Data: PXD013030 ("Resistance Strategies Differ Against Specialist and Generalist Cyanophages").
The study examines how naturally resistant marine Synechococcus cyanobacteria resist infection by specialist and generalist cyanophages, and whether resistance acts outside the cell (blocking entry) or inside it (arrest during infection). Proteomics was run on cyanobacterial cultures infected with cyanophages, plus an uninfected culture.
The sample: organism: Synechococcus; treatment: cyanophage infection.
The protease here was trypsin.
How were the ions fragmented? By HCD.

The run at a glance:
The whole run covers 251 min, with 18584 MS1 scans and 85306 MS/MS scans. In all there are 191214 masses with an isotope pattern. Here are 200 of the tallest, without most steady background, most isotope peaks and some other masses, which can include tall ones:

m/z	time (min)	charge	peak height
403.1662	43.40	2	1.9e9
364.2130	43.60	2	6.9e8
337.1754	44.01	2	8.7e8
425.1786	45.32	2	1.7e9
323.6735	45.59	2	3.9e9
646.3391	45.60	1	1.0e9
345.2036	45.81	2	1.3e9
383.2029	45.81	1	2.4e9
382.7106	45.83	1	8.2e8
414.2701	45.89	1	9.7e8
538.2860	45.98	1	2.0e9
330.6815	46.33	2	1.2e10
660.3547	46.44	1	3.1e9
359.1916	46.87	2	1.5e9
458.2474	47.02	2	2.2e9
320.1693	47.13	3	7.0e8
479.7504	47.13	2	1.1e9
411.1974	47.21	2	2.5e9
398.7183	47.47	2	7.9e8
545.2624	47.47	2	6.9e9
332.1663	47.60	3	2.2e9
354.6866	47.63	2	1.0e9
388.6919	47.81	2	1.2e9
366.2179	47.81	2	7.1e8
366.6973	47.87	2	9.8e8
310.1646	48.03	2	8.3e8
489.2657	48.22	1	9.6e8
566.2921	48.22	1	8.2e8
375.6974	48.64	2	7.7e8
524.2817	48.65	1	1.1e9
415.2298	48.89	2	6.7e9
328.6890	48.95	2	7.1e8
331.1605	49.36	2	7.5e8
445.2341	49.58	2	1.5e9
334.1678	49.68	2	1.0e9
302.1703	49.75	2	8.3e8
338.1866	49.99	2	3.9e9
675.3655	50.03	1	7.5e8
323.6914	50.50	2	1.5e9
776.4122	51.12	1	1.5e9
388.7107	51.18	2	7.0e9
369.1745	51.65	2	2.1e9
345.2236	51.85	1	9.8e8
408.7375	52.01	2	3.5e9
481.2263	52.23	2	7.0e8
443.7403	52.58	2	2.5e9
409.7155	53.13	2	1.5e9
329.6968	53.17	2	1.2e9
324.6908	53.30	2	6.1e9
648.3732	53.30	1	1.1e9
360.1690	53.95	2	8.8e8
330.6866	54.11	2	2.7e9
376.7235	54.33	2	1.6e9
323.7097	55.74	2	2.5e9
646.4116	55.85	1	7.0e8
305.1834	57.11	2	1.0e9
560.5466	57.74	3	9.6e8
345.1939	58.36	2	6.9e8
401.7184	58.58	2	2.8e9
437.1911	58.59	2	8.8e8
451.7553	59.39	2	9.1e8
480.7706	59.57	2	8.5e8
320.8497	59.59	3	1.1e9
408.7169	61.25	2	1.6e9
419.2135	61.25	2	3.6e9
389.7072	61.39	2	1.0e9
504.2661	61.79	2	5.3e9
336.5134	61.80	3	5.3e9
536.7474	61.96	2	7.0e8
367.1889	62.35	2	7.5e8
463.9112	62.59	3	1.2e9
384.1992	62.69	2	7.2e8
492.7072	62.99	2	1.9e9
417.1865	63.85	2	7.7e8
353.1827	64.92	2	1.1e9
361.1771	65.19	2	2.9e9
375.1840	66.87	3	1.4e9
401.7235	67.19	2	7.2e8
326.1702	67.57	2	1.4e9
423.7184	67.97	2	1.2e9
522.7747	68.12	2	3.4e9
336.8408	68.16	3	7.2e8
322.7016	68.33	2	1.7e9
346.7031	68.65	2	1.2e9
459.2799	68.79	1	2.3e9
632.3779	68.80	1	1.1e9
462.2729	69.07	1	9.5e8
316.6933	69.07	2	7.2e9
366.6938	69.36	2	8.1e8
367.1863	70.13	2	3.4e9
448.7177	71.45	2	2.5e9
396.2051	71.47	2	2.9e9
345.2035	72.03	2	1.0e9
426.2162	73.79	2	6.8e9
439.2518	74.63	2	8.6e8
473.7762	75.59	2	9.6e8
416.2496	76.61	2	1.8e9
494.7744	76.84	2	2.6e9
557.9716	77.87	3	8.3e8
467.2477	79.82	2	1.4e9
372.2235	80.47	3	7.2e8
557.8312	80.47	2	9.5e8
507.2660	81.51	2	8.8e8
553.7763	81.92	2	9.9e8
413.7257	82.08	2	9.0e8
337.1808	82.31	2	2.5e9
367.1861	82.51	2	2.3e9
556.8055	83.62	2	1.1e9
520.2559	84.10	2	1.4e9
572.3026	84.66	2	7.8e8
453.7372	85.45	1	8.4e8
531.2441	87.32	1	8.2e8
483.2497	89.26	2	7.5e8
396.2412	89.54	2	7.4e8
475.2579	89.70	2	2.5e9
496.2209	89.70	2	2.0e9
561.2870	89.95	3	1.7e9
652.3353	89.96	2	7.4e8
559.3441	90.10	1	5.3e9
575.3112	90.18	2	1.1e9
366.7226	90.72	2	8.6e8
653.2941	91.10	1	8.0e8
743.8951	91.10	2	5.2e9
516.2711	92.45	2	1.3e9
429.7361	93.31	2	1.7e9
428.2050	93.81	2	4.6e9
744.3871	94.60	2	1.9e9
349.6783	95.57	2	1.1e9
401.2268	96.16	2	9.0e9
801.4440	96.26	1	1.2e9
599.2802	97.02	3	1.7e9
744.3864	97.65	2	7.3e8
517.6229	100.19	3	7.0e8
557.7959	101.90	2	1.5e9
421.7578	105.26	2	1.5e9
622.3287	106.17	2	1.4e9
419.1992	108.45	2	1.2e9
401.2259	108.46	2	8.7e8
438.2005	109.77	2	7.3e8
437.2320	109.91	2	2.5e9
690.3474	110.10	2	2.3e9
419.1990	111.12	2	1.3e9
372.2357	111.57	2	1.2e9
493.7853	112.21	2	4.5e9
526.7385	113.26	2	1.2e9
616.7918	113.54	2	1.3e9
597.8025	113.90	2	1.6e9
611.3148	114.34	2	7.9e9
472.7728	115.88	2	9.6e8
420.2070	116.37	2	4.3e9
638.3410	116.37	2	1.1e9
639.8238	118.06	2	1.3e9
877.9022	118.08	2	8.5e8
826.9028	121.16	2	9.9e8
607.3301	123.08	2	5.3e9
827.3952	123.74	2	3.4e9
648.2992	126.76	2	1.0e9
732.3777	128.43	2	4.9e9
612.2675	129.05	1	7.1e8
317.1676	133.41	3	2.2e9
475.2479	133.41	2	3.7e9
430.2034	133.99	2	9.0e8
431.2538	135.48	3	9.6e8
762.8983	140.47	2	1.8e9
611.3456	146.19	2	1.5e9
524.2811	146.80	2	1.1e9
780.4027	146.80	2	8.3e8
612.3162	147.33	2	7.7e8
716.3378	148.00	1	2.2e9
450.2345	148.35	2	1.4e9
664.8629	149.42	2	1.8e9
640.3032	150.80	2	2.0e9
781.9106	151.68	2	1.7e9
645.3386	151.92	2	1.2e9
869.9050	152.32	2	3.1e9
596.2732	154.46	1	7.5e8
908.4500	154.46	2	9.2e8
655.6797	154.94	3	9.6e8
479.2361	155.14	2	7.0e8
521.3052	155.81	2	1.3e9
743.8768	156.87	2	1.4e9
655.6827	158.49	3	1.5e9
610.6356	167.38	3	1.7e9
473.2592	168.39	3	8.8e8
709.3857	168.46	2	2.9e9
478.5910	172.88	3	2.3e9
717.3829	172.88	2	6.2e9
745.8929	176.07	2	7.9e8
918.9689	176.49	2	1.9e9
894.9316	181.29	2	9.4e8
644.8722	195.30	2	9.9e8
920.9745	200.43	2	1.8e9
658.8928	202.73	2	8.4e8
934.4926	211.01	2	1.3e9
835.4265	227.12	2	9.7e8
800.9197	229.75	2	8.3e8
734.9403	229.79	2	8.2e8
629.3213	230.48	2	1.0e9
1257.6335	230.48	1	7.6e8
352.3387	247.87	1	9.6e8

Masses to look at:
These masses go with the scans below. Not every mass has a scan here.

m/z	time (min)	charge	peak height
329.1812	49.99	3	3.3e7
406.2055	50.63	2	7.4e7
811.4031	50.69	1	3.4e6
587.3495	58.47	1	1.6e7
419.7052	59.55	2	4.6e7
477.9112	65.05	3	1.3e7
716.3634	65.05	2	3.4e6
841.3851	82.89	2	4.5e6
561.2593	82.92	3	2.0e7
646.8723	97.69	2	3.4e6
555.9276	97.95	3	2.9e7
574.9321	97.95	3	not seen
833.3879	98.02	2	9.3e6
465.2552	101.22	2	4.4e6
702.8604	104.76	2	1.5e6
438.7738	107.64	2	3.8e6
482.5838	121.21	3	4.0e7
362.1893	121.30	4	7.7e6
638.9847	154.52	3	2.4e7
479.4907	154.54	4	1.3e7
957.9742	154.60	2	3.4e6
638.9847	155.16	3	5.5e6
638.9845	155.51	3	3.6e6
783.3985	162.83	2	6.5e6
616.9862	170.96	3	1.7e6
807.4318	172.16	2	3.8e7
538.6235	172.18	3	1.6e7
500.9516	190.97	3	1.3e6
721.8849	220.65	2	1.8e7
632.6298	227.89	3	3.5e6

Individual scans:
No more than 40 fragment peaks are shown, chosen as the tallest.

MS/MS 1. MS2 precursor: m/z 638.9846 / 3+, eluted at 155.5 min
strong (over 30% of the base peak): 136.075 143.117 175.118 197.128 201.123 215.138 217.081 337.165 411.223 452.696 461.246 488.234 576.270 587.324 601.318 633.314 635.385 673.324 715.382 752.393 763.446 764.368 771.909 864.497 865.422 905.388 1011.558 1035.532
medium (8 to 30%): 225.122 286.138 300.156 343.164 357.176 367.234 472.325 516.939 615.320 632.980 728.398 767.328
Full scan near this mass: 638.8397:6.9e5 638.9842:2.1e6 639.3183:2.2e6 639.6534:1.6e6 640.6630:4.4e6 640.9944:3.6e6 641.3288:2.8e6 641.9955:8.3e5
Peptide call: DEQSHAVHFTQYLIAR [99%]
Marked peaks: 175.118 [y1]; 472.325 [y4]; 635.385 [y5]; 763.446 [y6]; 864.497 [y7]; 1011.558 [y8]; 728.398 [y12++]; 771.909 [y13++]; 767.328 [b7]; 452.696 [b8++]; 217.081 [a2]; 632.980 [parent-H2O+++]; 633.314 [parent-NH3+++]; 136.075 [Y immonium]

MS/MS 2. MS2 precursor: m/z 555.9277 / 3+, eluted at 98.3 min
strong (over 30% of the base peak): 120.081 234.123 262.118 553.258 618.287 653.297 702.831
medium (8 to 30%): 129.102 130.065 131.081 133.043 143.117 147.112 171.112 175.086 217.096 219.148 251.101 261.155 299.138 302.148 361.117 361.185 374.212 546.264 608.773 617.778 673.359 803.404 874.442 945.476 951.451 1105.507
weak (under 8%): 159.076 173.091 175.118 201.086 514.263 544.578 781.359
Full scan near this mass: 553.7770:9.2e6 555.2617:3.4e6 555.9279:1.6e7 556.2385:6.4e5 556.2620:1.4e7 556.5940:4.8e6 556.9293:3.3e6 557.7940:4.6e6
Peptide call: NFVAEC(+57.02)AAGKPEMNK [99%]
Marked peaks: 147.112 [y1]; 261.155 [y2]; 131.081 [y2++]; 618.287 [y5]; 803.404 [y7]; 874.442 [y8]; 945.476 [y9]; 1105.507 [y10]; 553.258 [y10++]; 617.778 [y11++]; 653.297 [y12++]; 702.831 [y13++]; 262.118 [b2]; 361.185 [b3]; 129.102 [y1-H2O]; 608.773 [y11-H2O++]; 234.123 [a2]; 143.117 [int(VA-CO)]; 171.112 [int(VA)]; 173.091 [int(AE-CO)]; 201.086 [int(AE)]; 361.117 [int(AEC(+57.02))]; 120.081 [F immonium]; 133.043 [C(cam) immonium]

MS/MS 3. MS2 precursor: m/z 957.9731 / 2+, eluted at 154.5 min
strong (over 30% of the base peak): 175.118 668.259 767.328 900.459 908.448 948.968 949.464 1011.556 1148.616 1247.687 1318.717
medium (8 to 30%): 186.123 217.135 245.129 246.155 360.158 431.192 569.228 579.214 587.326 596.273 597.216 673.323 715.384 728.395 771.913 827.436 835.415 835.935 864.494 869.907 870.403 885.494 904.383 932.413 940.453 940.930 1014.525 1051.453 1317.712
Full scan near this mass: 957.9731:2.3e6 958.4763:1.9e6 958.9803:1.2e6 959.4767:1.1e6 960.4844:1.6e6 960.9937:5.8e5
The same neutral mass as scan 1, in a different charge state. Recurring here: that scan's b7, y1, y7, y8, y12++ and y13++.
Peptide call: DEQSHAVHFTQYLIAR [99%]
Marked peaks: 175.118 [y1]; 246.155 [y2]; 864.494 [y7]; 1011.556 [y8]; 1148.616 [y9]; 1247.687 [y10]; 1318.717 [y11]; 728.395 [y12++]; 771.913 [y13++]; 835.935 [y14++]; 900.459 [y15++]; 597.216 [b5]; 668.259 [b6]; 767.328 [b7]; 904.383 [b8]; 1051.453 [b9]; 579.214 [b5-H2O]; 569.228 [a5]; 948.968 [parent-H2O++]; 949.464 [parent-NH3++]

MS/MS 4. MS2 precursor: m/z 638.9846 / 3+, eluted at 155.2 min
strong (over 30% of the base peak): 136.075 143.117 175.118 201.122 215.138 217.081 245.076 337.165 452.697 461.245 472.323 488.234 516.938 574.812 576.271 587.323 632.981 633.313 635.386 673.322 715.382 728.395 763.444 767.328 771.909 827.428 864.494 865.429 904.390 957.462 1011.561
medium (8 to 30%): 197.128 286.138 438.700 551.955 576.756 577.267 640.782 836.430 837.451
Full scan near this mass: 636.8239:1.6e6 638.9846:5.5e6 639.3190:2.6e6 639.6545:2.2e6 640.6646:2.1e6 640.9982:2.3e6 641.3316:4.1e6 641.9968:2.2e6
Same precursor as scan 1 and at about the same time. Shared peaks include that scan's y1, y4, y5, y6, y7, y8, y12++ and y13++.
Peptide call: DEQSHAVHFTQYLIAR [99%]
Marked peaks: 175.118 [y1]; 472.323 [y4]; 635.386 [y5]; 763.444 [y6]; 864.494 [y7]; 1011.561 [y8]; 574.812 [y9++]; 728.395 [y12++]; 771.909 [y13++]; 245.076 [b2]; 767.328 [b7]; 904.390 [b8]; 452.697 [b8++]; 576.756 [b10++]; 640.782 [b11++]; 827.428 [y14-NH3++]; 217.081 [a2]; 632.981 [parent-H2O+++]; 633.313 [parent-NH3+++]; 136.075 [Y immonium]

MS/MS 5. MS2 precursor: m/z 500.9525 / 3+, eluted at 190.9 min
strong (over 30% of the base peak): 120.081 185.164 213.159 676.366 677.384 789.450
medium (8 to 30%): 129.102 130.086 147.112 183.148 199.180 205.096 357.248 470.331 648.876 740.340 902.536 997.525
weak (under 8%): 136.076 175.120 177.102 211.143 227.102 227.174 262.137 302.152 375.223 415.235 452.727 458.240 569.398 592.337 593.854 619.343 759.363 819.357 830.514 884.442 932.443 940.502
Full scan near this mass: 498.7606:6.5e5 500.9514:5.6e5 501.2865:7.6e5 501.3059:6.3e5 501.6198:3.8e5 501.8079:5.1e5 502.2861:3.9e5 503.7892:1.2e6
Peptide call: FGLDRDDLVLPLK [99%]
Marked peaks: 147.112 [y1]; 357.248 [y3]; 470.331 [y4]; 569.398 [y5]; 592.337 [y10++]; 648.876 [y11++]; 677.384 [y12++]; 205.096 [b2]; 819.357 [b7]; 932.443 [b8]; 129.102 [y1-H2O]; 130.086 [y1-NH3]; 177.102 [a2]; 183.148 [int(LP-CO)]; 211.143 [int(LP)]; 120.081 [F immonium]
Likely also present: VLIGMLLDK, 2+, precursor 501.31. Ions: 213.159 [b2]; 262.137 [y2]; 375.223 [y3]; 619.343 [y5]; 676.366 [y6]; 789.450 [y7]; 902.536 [y8]

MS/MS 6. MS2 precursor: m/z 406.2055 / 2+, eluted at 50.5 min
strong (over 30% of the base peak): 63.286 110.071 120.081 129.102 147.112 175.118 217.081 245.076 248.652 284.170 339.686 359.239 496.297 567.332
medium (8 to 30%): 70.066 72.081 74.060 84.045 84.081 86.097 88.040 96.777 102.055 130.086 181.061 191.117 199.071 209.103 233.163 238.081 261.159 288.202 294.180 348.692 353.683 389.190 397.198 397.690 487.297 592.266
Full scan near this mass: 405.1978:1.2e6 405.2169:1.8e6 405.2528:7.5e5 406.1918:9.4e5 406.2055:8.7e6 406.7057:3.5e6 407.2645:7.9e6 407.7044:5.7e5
Peptide call: DEAHALR [99%]
Marked peaks: 175.118 [y1]; 288.202 [y2]; 359.239 [y3]; 496.297 [y4]; 248.652 [y4++]; 567.332 [y5]; 284.170 [y5++]; 348.692 [y6++]; 245.076 [b2]; 339.686 [y6-H2O++]; 88.040 [a1]; 217.081 [a2]; 397.198 [parent-H2O++]; 397.690 [parent-NH3++]; 209.103 [int(AH)]; 84.045 [E-H2O immonium]; 86.097 [L/I immonium]; 102.055 [E immonium]; 110.071 [H immonium]

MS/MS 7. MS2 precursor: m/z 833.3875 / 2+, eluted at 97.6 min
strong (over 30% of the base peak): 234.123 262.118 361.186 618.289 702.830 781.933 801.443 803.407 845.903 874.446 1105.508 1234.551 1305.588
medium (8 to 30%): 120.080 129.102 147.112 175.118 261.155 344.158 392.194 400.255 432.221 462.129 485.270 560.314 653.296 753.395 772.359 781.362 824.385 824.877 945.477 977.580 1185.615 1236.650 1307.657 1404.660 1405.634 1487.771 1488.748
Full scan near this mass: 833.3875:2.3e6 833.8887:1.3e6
The same neutral mass as scan 2, in a different charge state. Recurring here: scan 2's y2, y5, y7, y8, y9, y10, y12++ and y13++.
Peptide call: NFVAEC(+57.02)AAGKPEMNK [99%]
Marked peaks: 147.112 [y1]; 261.155 [y2]; 392.194 [y3]; 618.289 [y5]; 803.407 [y7]; 874.446 [y8]; 945.477 [y9]; 1105.508 [y10]; 1234.551 [y11]; 1305.588 [y12]; 653.296 [y12++]; 1404.660 [y13]; 702.830 [y13++]; 262.118 [b2]; 361.186 [b3]; 432.221 [b4]; 129.102 [y1-H2O]; 344.158 [b3-NH3]; 234.123 [a2]; 824.385 [parent-H2O++]; 824.877 [parent-NH3++]; 120.080 [F immonium]

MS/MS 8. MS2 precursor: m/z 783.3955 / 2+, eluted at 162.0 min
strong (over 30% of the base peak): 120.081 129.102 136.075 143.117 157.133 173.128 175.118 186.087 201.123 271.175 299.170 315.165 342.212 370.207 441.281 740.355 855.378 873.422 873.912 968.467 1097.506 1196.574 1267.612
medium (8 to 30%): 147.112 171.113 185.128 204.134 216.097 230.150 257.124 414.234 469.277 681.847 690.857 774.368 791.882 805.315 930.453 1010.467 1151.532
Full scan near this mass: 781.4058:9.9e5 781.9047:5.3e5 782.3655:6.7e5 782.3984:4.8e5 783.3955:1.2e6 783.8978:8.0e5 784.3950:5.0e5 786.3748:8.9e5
Peptide call: GAGLAVELDGSSASFGK [99%]
Marked peaks: 147.112 [y1]; 204.134 [y2]; 740.355 [y8]; 855.378 [y9]; 968.467 [y10]; 1097.506 [y11]; 1196.574 [y12]; 1267.612 [y13]; 690.857 [y14++]; 186.087 [b3]; 299.170 [b4]; 370.207 [b5]; 469.277 [b6]; 129.102 [y1-H2O]; 681.847 [y14-H2O++]; 271.175 [a4]; 342.212 [a5]; 441.281 [a6]; 143.117 [int(GL-CO)]; 157.133 [int(LA-CO)]; 171.113 [int(GL)]; 185.128 [int(LA)]; 120.081 [F immonium]

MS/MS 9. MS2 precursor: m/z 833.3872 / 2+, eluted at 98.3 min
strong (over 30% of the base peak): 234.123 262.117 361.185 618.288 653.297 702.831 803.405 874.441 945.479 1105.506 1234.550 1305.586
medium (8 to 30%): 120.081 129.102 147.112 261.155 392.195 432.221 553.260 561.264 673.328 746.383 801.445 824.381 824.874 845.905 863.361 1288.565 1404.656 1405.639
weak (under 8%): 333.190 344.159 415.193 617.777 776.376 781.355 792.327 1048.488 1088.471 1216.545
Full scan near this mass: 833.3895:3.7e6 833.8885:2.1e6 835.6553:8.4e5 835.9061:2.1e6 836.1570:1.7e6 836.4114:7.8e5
The same precursor as scan 7. The peaks in common include that scan's y8, y9, y10, y11, y12, y12++, y13 and y13++.
Peptide call: NFVAEC(+57.02)AAGKPEMNK [99%]
Marked peaks: 147.112 [y1]; 261.155 [y2]; 392.195 [y3]; 618.288 [y5]; 746.383 [y6]; 803.405 [y7]; 874.441 [y8]; 945.479 [y9]; 1105.506 [y10]; 553.260 [y10++]; 1234.550 [y11]; 617.777 [y11++]; 1305.586 [y12]; 653.297 [y12++]; 1404.656 [y13]; 702.831 [y13++]; 262.117 [b2]; 361.185 [b3]; 432.221 [b4]; 561.264 [b5]; 792.327 [b7]; 863.361 [b8]; 1048.488 [b10]; 129.102 [y1-H2O]; 1216.545 [y11-H2O]; 1288.565 [y12-NH3]; 344.159 [b3-NH3]; 415.193 [b4-NH3]; 234.123 [a2]; 333.190 [a3]; 824.381 [parent-H2O++]; 824.874 [parent-NH3++]; 120.081 [F immonium]

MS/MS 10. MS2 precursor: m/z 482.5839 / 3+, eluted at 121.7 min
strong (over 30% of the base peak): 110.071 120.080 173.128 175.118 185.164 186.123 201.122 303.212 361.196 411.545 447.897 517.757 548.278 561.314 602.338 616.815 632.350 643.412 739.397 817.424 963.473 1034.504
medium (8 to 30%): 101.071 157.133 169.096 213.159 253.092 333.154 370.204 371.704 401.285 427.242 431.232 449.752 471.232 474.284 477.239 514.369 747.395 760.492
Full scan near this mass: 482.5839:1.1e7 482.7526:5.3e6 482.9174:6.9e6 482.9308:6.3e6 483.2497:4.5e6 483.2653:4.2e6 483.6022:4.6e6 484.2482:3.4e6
Peptide call: NVHDQLHQIWR [99%]
Marked peaks: 175.118 [y1]; 361.196 [y2]; 474.284 [y3]; 602.338 [y4]; 739.397 [y5]; 370.204 [y5++]; 616.815 [y9++]; 411.545 [y9+++]; 186.123 [a2]; 101.071 [Q immonium]; 110.071 [H immonium]

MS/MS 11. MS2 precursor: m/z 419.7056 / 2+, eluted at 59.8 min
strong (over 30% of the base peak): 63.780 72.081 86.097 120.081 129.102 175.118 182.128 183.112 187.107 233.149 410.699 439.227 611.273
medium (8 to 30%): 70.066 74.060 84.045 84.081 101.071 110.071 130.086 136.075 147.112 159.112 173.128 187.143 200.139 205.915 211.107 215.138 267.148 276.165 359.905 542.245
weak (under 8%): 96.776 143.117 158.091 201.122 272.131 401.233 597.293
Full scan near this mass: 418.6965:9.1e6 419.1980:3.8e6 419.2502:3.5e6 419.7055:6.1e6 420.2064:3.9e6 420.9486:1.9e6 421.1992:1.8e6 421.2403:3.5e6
Peptide call: QVGDYTR [90%]
Marked peaks: 175.118 [y1]; 276.165 [y2]; 439.227 [y3]; 611.273 [y5]; 158.091 [y1-NH3]; 211.107 [b2-NH3]; 267.148 [b3-H2O]; 101.071 [a1]; 200.139 [a2]; 410.699 [parent-H2O++]; 72.081 [V immonium]; 74.060 [T immonium]; 84.045 [Q-NH3 immonium]; 136.075 [Y immonium]

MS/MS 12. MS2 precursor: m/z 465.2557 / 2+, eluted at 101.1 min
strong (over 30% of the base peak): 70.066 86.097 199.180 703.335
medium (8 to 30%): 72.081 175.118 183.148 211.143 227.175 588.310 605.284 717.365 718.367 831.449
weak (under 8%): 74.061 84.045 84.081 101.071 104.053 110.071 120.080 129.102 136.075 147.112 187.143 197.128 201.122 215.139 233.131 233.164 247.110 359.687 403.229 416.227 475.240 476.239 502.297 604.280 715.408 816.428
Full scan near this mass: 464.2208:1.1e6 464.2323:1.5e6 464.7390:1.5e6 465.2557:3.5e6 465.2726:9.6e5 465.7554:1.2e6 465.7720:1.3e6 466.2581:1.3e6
Peptide call: LIDANLDR [95%]
Marked peaks: 175.118 [y1]; 403.229 [y3]; 588.310 [y5]; 703.335 [y6]; 227.175 [b2]; 199.180 [a2]; 86.097 [L/I immonium]

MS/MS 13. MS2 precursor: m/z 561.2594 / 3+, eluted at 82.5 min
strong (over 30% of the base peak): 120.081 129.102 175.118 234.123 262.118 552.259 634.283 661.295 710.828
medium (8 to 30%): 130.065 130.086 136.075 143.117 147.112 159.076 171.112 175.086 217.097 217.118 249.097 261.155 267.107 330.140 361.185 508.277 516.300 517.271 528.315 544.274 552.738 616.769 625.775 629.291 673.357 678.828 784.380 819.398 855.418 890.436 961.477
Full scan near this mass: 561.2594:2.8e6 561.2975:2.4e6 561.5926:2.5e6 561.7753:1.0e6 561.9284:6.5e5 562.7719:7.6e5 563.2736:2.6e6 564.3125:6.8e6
Relative to scan 2, this peptide measures about 16.00 Da heavier. Shared peaks include scan 2's b2, b3, y1 and y2. Moved by the same mass, divided by the ion's charge: that scan's y5 to 634.283, y7 to 819.398, y8 to 890.436, y9 to 961.477, y11++ to 625.775.
Peptide call: NFVAEC(+57.02)AAGKPEM(+15.99)NK [99%]
Marked peaks: 147.112 [y1]; 261.155 [y2]; 634.283 [y5]; 819.398 [y7]; 890.436 [y8]; 961.477 [y9]; 625.775 [y11++]; 661.295 [y12++]; 710.828 [y13++]; 262.118 [b2]; 361.185 [b3]; 129.102 [y1-H2O]; 130.086 [y1-NH3]; 552.738 [y10-NH3++]; 616.769 [y11-H2O++]; 629.291 [y12-CH4SO++]; 678.828 [y13-CH4SO++]; 234.123 [a2]; 143.117 [int(VA-CO)]; 171.112 [int(VA)]; 120.081 [F immonium]

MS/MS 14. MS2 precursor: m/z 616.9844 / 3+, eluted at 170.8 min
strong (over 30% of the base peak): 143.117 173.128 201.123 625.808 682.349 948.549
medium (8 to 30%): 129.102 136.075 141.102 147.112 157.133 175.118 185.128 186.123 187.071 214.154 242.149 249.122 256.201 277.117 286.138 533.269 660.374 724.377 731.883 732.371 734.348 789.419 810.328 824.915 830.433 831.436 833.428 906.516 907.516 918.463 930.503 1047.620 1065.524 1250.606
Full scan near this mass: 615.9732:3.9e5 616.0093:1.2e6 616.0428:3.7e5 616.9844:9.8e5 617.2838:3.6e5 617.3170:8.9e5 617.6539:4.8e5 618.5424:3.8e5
Peptide call: SIGEVLGQFEQTK(+57.02)AER [55%]; alternatively SIGEVLGQFEQTKAE(+57.02)R [15%]
These differ only in where the modification sits.
Marked peaks (top candidate): 175.118 [y1]; 789.419 [y6]; 918.463 [y7]; 1065.524 [y8]; 533.269 [y8++]; 1250.606 [y10]; 625.808 [y10++]; 682.349 [y11++]; 731.883 [y12++]; 824.915 [y14++]; 201.123 [b2]; 173.128 [a2]; 286.138 [int(GEV)]

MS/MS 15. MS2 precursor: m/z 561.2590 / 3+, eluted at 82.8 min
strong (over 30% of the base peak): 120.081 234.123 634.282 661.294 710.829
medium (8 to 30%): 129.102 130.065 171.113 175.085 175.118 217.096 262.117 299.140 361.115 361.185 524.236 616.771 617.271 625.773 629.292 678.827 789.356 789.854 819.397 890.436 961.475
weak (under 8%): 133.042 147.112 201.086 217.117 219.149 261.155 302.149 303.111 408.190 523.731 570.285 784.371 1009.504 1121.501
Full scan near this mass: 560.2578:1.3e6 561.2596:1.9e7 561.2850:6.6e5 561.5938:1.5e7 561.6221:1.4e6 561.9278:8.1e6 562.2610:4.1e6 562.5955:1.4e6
The same precursor as scan 13 and at about the same time. Shared peaks include scan 13's y2, y5, y7, y8, y9, y11++, y12++ and y13++.
Peptide call: NFVAEC(+57.02)AAGKPEM(+15.99)NK [99%]
Marked peaks: 147.112 [y1]; 261.155 [y2]; 408.190 [y3]; 634.282 [y5]; 819.397 [y7]; 890.436 [y8]; 961.475 [y9]; 1121.501 [y10]; 625.773 [y11++]; 661.294 [y12++]; 710.829 [y13++]; 784.371 [y14++]; 262.117 [b2]; 361.185 [b3]; 129.102 [y1-H2O]; 570.285 [y5-CH4SO]; 616.771 [y11-H2O++]; 629.292 [y12-CH4SO++]; 678.827 [y13-CH4SO++]; 234.123 [a2]; 171.113 [int(VA)]; 201.086 [int(AE)]; 303.111 [int(C(+57.02)AA)]; 361.115 [int(AEC(+57.02))]; 120.081 [F immonium]; 133.042 [C(cam) immonium]; 617.271 [y11-H2O++ M+1]

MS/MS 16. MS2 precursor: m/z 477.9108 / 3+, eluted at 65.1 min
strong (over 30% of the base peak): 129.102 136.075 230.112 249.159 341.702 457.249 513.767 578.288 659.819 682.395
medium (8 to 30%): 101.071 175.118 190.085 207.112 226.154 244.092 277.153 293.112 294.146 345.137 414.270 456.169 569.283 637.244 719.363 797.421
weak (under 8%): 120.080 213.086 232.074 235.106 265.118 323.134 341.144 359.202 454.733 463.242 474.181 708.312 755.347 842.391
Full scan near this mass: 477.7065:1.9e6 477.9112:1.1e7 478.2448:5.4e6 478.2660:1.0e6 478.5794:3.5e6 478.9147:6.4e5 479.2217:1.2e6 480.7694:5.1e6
Peptide call: LYETQDPKPGQR [99%]
Marked peaks: 175.118 [y1]; 457.249 [y4]; 682.395 [y6]; 341.702 [y6++]; 797.421 [y7]; 463.242 [y8++]; 513.767 [y9++]; 578.288 [y10++]; 659.819 [y11++]; 277.153 [b2]; 454.733 [y8-NH3++]; 569.283 [y10-H2O++]; 249.159 [a2]; 213.086 [int(DP)]; 226.154 [int(PK)]; 230.112 [int(TQ)]; 244.092 [int(QD)]; 265.118 [int(YE-CO)]; 293.112 [int(YE)]; 341.144 [int(QDP)]; 345.137 [int(TQD)]; 474.181 [int(ETQD)]; 101.071 [Q immonium]; 136.075 [Y immonium]

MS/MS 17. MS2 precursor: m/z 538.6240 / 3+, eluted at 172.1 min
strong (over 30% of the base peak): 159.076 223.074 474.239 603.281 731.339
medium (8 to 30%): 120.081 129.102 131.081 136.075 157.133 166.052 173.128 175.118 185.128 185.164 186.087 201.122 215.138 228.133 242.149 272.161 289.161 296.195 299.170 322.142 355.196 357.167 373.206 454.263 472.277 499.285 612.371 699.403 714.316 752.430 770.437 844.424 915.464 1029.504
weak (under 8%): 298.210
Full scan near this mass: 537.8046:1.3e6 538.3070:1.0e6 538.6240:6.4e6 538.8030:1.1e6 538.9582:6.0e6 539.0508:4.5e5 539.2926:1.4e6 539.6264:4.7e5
Peptide call: SAITVINALQEGQNR [99%]
Marked peaks: 175.118 [y1]; 289.161 [y2]; 474.239 [y4]; 603.281 [y5]; 731.339 [y6]; 844.424 [y7]; 915.464 [y8]; 1029.504 [y9]; 159.076 [b2]; 272.161 [b3]; 373.206 [b4]; 472.277 [b5]; 699.403 [b7]; 770.437 [b8]; 714.316 [y6-NH3]; 357.167 [y6-H2O++]; 355.196 [b4-H2O]; 454.263 [b5-H2O]; 752.430 [b8-H2O]; 131.081 [a2]; 157.133 [int(AI-CO)]; 173.128 [int(TV-CO)]; 185.128 [int(AI)]; 186.087 [int(NA)]; 201.122 [int(TV)]; 215.138 [int(IT)]; 228.133 [int(IN)]; 242.149 [int(LQ)]; 299.170 [int(INA)]

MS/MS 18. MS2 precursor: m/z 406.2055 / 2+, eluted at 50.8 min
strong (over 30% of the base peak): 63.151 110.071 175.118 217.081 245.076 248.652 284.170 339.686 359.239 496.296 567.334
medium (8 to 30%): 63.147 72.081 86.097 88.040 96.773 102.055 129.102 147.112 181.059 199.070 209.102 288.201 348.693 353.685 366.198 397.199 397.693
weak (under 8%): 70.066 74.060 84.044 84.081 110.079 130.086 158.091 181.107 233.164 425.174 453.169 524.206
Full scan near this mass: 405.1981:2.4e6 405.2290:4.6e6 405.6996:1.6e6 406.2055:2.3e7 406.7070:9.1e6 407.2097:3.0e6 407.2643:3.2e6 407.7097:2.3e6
The same precursor as scan 6 and at about the same time. Shared peaks include that scan's y1, y2, y3, y4, y4++, y5, y5++ and y6++.
Peptide call: DEAHALR [99%]
Marked peaks: 175.118 [y1]; 288.201 [y2]; 359.239 [y3]; 496.296 [y4]; 248.652 [y4++]; 567.334 [y5]; 284.170 [y5++]; 348.693 [y6++]; 245.076 [b2]; 453.169 [b4]; 524.206 [b5]; 158.091 [y1-NH3]; 339.686 [y6-H2O++]; 88.040 [a1]; 217.081 [a2]; 425.174 [a4]; 397.199 [parent-H2O++]; 397.693 [parent-NH3++]; 181.107 [int(AH-CO)]; 209.102 [int(AH)]; 84.044 [E-H2O immonium]; 86.097 [L/I immonium]; 102.055 [E immonium]; 110.071 [H immonium]

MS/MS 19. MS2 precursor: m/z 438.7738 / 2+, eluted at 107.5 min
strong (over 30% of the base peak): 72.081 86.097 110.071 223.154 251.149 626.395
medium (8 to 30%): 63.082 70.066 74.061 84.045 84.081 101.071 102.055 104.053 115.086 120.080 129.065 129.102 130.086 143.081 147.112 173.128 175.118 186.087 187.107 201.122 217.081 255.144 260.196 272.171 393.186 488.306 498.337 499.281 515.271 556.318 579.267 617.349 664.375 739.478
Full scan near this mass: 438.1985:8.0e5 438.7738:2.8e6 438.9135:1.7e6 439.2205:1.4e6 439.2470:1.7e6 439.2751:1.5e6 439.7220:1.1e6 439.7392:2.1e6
Peptide call: HLQLLPR [99%]
Marked peaks: 175.118 [y1]; 272.171 [y2]; 498.337 [y4]; 626.395 [y5]; 739.478 [y6]; 251.149 [b2]; 255.144 [y2-NH3]; 223.154 [a2]; 70.066 [P immonium]; 84.045 [Q-NH3 immonium]; 86.097 [L/I immonium]; 101.071 [Q immonium]; 110.071 [H immonium]

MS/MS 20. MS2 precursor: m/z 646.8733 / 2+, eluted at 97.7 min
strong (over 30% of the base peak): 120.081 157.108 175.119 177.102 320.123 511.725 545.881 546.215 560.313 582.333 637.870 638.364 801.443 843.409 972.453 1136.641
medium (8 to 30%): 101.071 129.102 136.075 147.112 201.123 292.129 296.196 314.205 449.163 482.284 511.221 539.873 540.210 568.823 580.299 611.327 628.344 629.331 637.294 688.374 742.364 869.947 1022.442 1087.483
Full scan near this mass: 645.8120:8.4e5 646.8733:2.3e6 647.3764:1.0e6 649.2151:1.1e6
Peptide call: unidentified

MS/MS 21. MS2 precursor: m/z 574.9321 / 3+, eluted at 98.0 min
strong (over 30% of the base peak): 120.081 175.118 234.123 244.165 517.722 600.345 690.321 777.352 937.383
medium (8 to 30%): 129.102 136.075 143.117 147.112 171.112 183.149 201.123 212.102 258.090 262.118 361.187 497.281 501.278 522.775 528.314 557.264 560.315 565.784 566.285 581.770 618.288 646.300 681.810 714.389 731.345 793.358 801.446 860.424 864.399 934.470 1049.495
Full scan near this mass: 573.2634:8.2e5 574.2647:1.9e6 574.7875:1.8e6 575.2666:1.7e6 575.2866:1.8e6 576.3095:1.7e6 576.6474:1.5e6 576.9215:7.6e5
Compared with scan 2, the neutral mass is about 57.01 Da heavier. Recurring here: that scan's b2, b3, y1 and y5. Shifted by that mass, divided by the ion's charge: scan 2's y7 to 860.424, y10++ to 581.770, y12++ to 681.810, y13++ to 731.345.
Peptide call: NFVAEC(+57.02)AAGK(+57.02)PEMNK [70%]
Marked peaks: 147.112 [y1]; 618.288 [y5]; 860.424 [y7]; 581.770 [y10++]; 681.810 [y12++]; 731.345 [y13++]; 262.118 [b2]; 361.187 [b3]; 129.102 [y1-H2O]; 234.123 [a2]; 120.081 [F immonium]

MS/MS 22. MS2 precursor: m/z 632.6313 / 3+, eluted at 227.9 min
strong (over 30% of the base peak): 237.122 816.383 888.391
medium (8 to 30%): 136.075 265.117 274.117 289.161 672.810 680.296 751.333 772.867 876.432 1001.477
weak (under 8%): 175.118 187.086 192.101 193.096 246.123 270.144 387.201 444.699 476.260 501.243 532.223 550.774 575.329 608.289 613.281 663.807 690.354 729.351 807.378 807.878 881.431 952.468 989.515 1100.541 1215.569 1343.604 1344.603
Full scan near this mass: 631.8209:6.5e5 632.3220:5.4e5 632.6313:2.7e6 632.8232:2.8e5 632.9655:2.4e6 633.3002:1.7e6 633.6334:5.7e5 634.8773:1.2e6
Peptide call: TYSSLEDVIHAFEDNR [99%]
Marked peaks: 175.118 [y1]; 289.161 [y2]; 680.296 [y5]; 751.333 [y6]; 888.391 [y7]; 444.699 [y7++]; 1001.477 [y8]; 501.243 [y8++]; 1100.541 [y9]; 550.774 [y9++]; 1215.569 [y10]; 608.289 [y10++]; 1344.603 [y11]; 672.810 [y11++]; 729.351 [y12++]; 772.867 [y13++]; 816.383 [y14++]; 265.117 [b2]; 663.807 [y11-H2O++]; 807.378 [y14-H2O++]; 237.122 [a2]; 136.075 [Y immonium]; 807.878 [y14-H2O++ M+1]

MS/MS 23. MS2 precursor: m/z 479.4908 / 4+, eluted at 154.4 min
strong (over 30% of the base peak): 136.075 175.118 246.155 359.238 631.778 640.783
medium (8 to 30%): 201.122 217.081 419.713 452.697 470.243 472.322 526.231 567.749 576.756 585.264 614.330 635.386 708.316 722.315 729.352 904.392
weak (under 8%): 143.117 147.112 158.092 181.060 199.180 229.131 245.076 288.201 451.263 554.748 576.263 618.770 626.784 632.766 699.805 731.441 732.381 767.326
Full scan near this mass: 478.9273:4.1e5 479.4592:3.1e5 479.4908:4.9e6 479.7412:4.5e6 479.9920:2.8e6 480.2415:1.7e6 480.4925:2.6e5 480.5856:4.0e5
Same neutral mass as scan 1, at another charge. Shared peaks include that scan's b7, b8++, y1, y4 and y5.
Peptide call: DEQSHAVHFTQYLIAR [99%]
Marked peaks: 175.118 [y1]; 246.155 [y2]; 359.238 [y3]; 472.322 [y4]; 635.386 [y5]; 245.076 [b2]; 767.326 [b7]; 904.392 [b8]; 452.697 [b8++]; 526.231 [b9++]; 576.756 [b10++]; 640.783 [b11++]; 722.315 [b12++]; 158.092 [y1-NH3]; 229.131 [y2-NH3]; 567.749 [b10-H2O++]; 631.778 [b11-H2O++]; 217.081 [a2]; 136.075 [Y immonium]

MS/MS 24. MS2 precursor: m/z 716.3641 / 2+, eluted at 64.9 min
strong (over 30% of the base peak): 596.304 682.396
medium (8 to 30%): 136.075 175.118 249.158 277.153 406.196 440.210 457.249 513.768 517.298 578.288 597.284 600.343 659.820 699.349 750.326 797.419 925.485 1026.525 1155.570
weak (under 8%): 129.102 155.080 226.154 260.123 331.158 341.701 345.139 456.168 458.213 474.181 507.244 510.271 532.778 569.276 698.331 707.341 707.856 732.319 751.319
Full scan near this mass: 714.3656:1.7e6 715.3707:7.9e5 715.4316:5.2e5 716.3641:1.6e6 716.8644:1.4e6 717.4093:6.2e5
Same neutral mass as scan 16, in a different charge state and at about the same time. Shared peaks include scan 16's y1, y4, y6, y6++, y7, y9++, y10++ and y11++.
Peptide call: LYETQDPKPGQR [99%]
Marked peaks: 175.118 [y1]; 457.249 [y4]; 682.396 [y6]; 341.701 [y6++]; 797.419 [y7]; 925.485 [y8]; 1026.525 [y9]; 513.768 [y9++]; 1155.570 [y10]; 578.288 [y10++]; 659.820 [y11++]; 277.153 [b2]; 406.196 [b3]; 507.244 [b4]; 750.326 [b6]; 732.319 [b6-H2O]; 249.158 [a2]; 155.080 [int(PG)]; 226.154 [int(PK)]; 345.139 [int(TQD)]; 474.181 [int(ETQD)]; 136.075 [Y immonium]

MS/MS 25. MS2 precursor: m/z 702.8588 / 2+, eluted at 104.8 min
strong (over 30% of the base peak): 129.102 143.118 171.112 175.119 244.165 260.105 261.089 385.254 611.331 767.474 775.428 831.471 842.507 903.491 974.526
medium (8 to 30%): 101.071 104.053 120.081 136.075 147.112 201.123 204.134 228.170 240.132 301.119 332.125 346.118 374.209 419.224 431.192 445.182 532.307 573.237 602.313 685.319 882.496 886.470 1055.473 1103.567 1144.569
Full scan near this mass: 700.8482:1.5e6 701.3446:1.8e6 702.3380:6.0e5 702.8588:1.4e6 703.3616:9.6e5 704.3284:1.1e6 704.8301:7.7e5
Peptide call: VC(+57.02)NAQPVVLM(+15.99)TR as its M+1 isotope [30%]
Marked peaks: 175.119 [y1]; 831.471 [y7]; 260.105 [b2]; 445.182 [b4]; 573.237 [b5]; 767.474 [y7-CH4SO]; 346.118 [int(C(+57.02)NA)]; 101.071 [Q immonium]; 104.053 [M immonium]

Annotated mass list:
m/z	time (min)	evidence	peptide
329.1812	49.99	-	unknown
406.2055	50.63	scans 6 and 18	DEAHALR
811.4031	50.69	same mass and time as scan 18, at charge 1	DEAHALR
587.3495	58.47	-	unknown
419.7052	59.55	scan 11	QVGDYTR
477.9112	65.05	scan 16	LYETQDPKPGQR
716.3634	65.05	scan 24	LYETQDPKPGQR
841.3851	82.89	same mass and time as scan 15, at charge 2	NFVAEC(+57.02)AAGKPEM(+15.99)NK
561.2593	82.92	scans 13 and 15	NFVAEC(+57.02)AAGKPEM(+15.99)NK
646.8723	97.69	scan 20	unknown
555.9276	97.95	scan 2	NFVAEC(+57.02)AAGKPEMNK
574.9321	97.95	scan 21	NFVAEC(+57.02)AAGK(+57.02)PEMNK (uncertain)
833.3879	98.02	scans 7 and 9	NFVAEC(+57.02)AAGKPEMNK
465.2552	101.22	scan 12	LIDANLDR
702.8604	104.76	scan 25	VC(+57.02)NAQPVVLM(+15.99)TR as its M+1 isotope (only a guess)
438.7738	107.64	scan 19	HLQLLPR
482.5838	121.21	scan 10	NVHDQLHQIWR
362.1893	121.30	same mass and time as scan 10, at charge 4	NVHDQLHQIWR
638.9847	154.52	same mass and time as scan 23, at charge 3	DEQSHAVHFTQYLIAR
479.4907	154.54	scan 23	DEQSHAVHFTQYLIAR
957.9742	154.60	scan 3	DEQSHAVHFTQYLIAR
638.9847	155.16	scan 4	DEQSHAVHFTQYLIAR
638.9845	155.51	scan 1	DEQSHAVHFTQYLIAR
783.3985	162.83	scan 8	GAGLAVELDGSSASFGK
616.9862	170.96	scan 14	SIGEVLGQFEQTK(+57.02)AER (uncertain)
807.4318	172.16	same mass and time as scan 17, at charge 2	SAITVINALQEGQNR
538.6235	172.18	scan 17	SAITVINALQEGQNR
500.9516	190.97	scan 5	FGLDRDDLVLPLK
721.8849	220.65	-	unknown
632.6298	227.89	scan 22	TYSSLEDVIHAFEDNR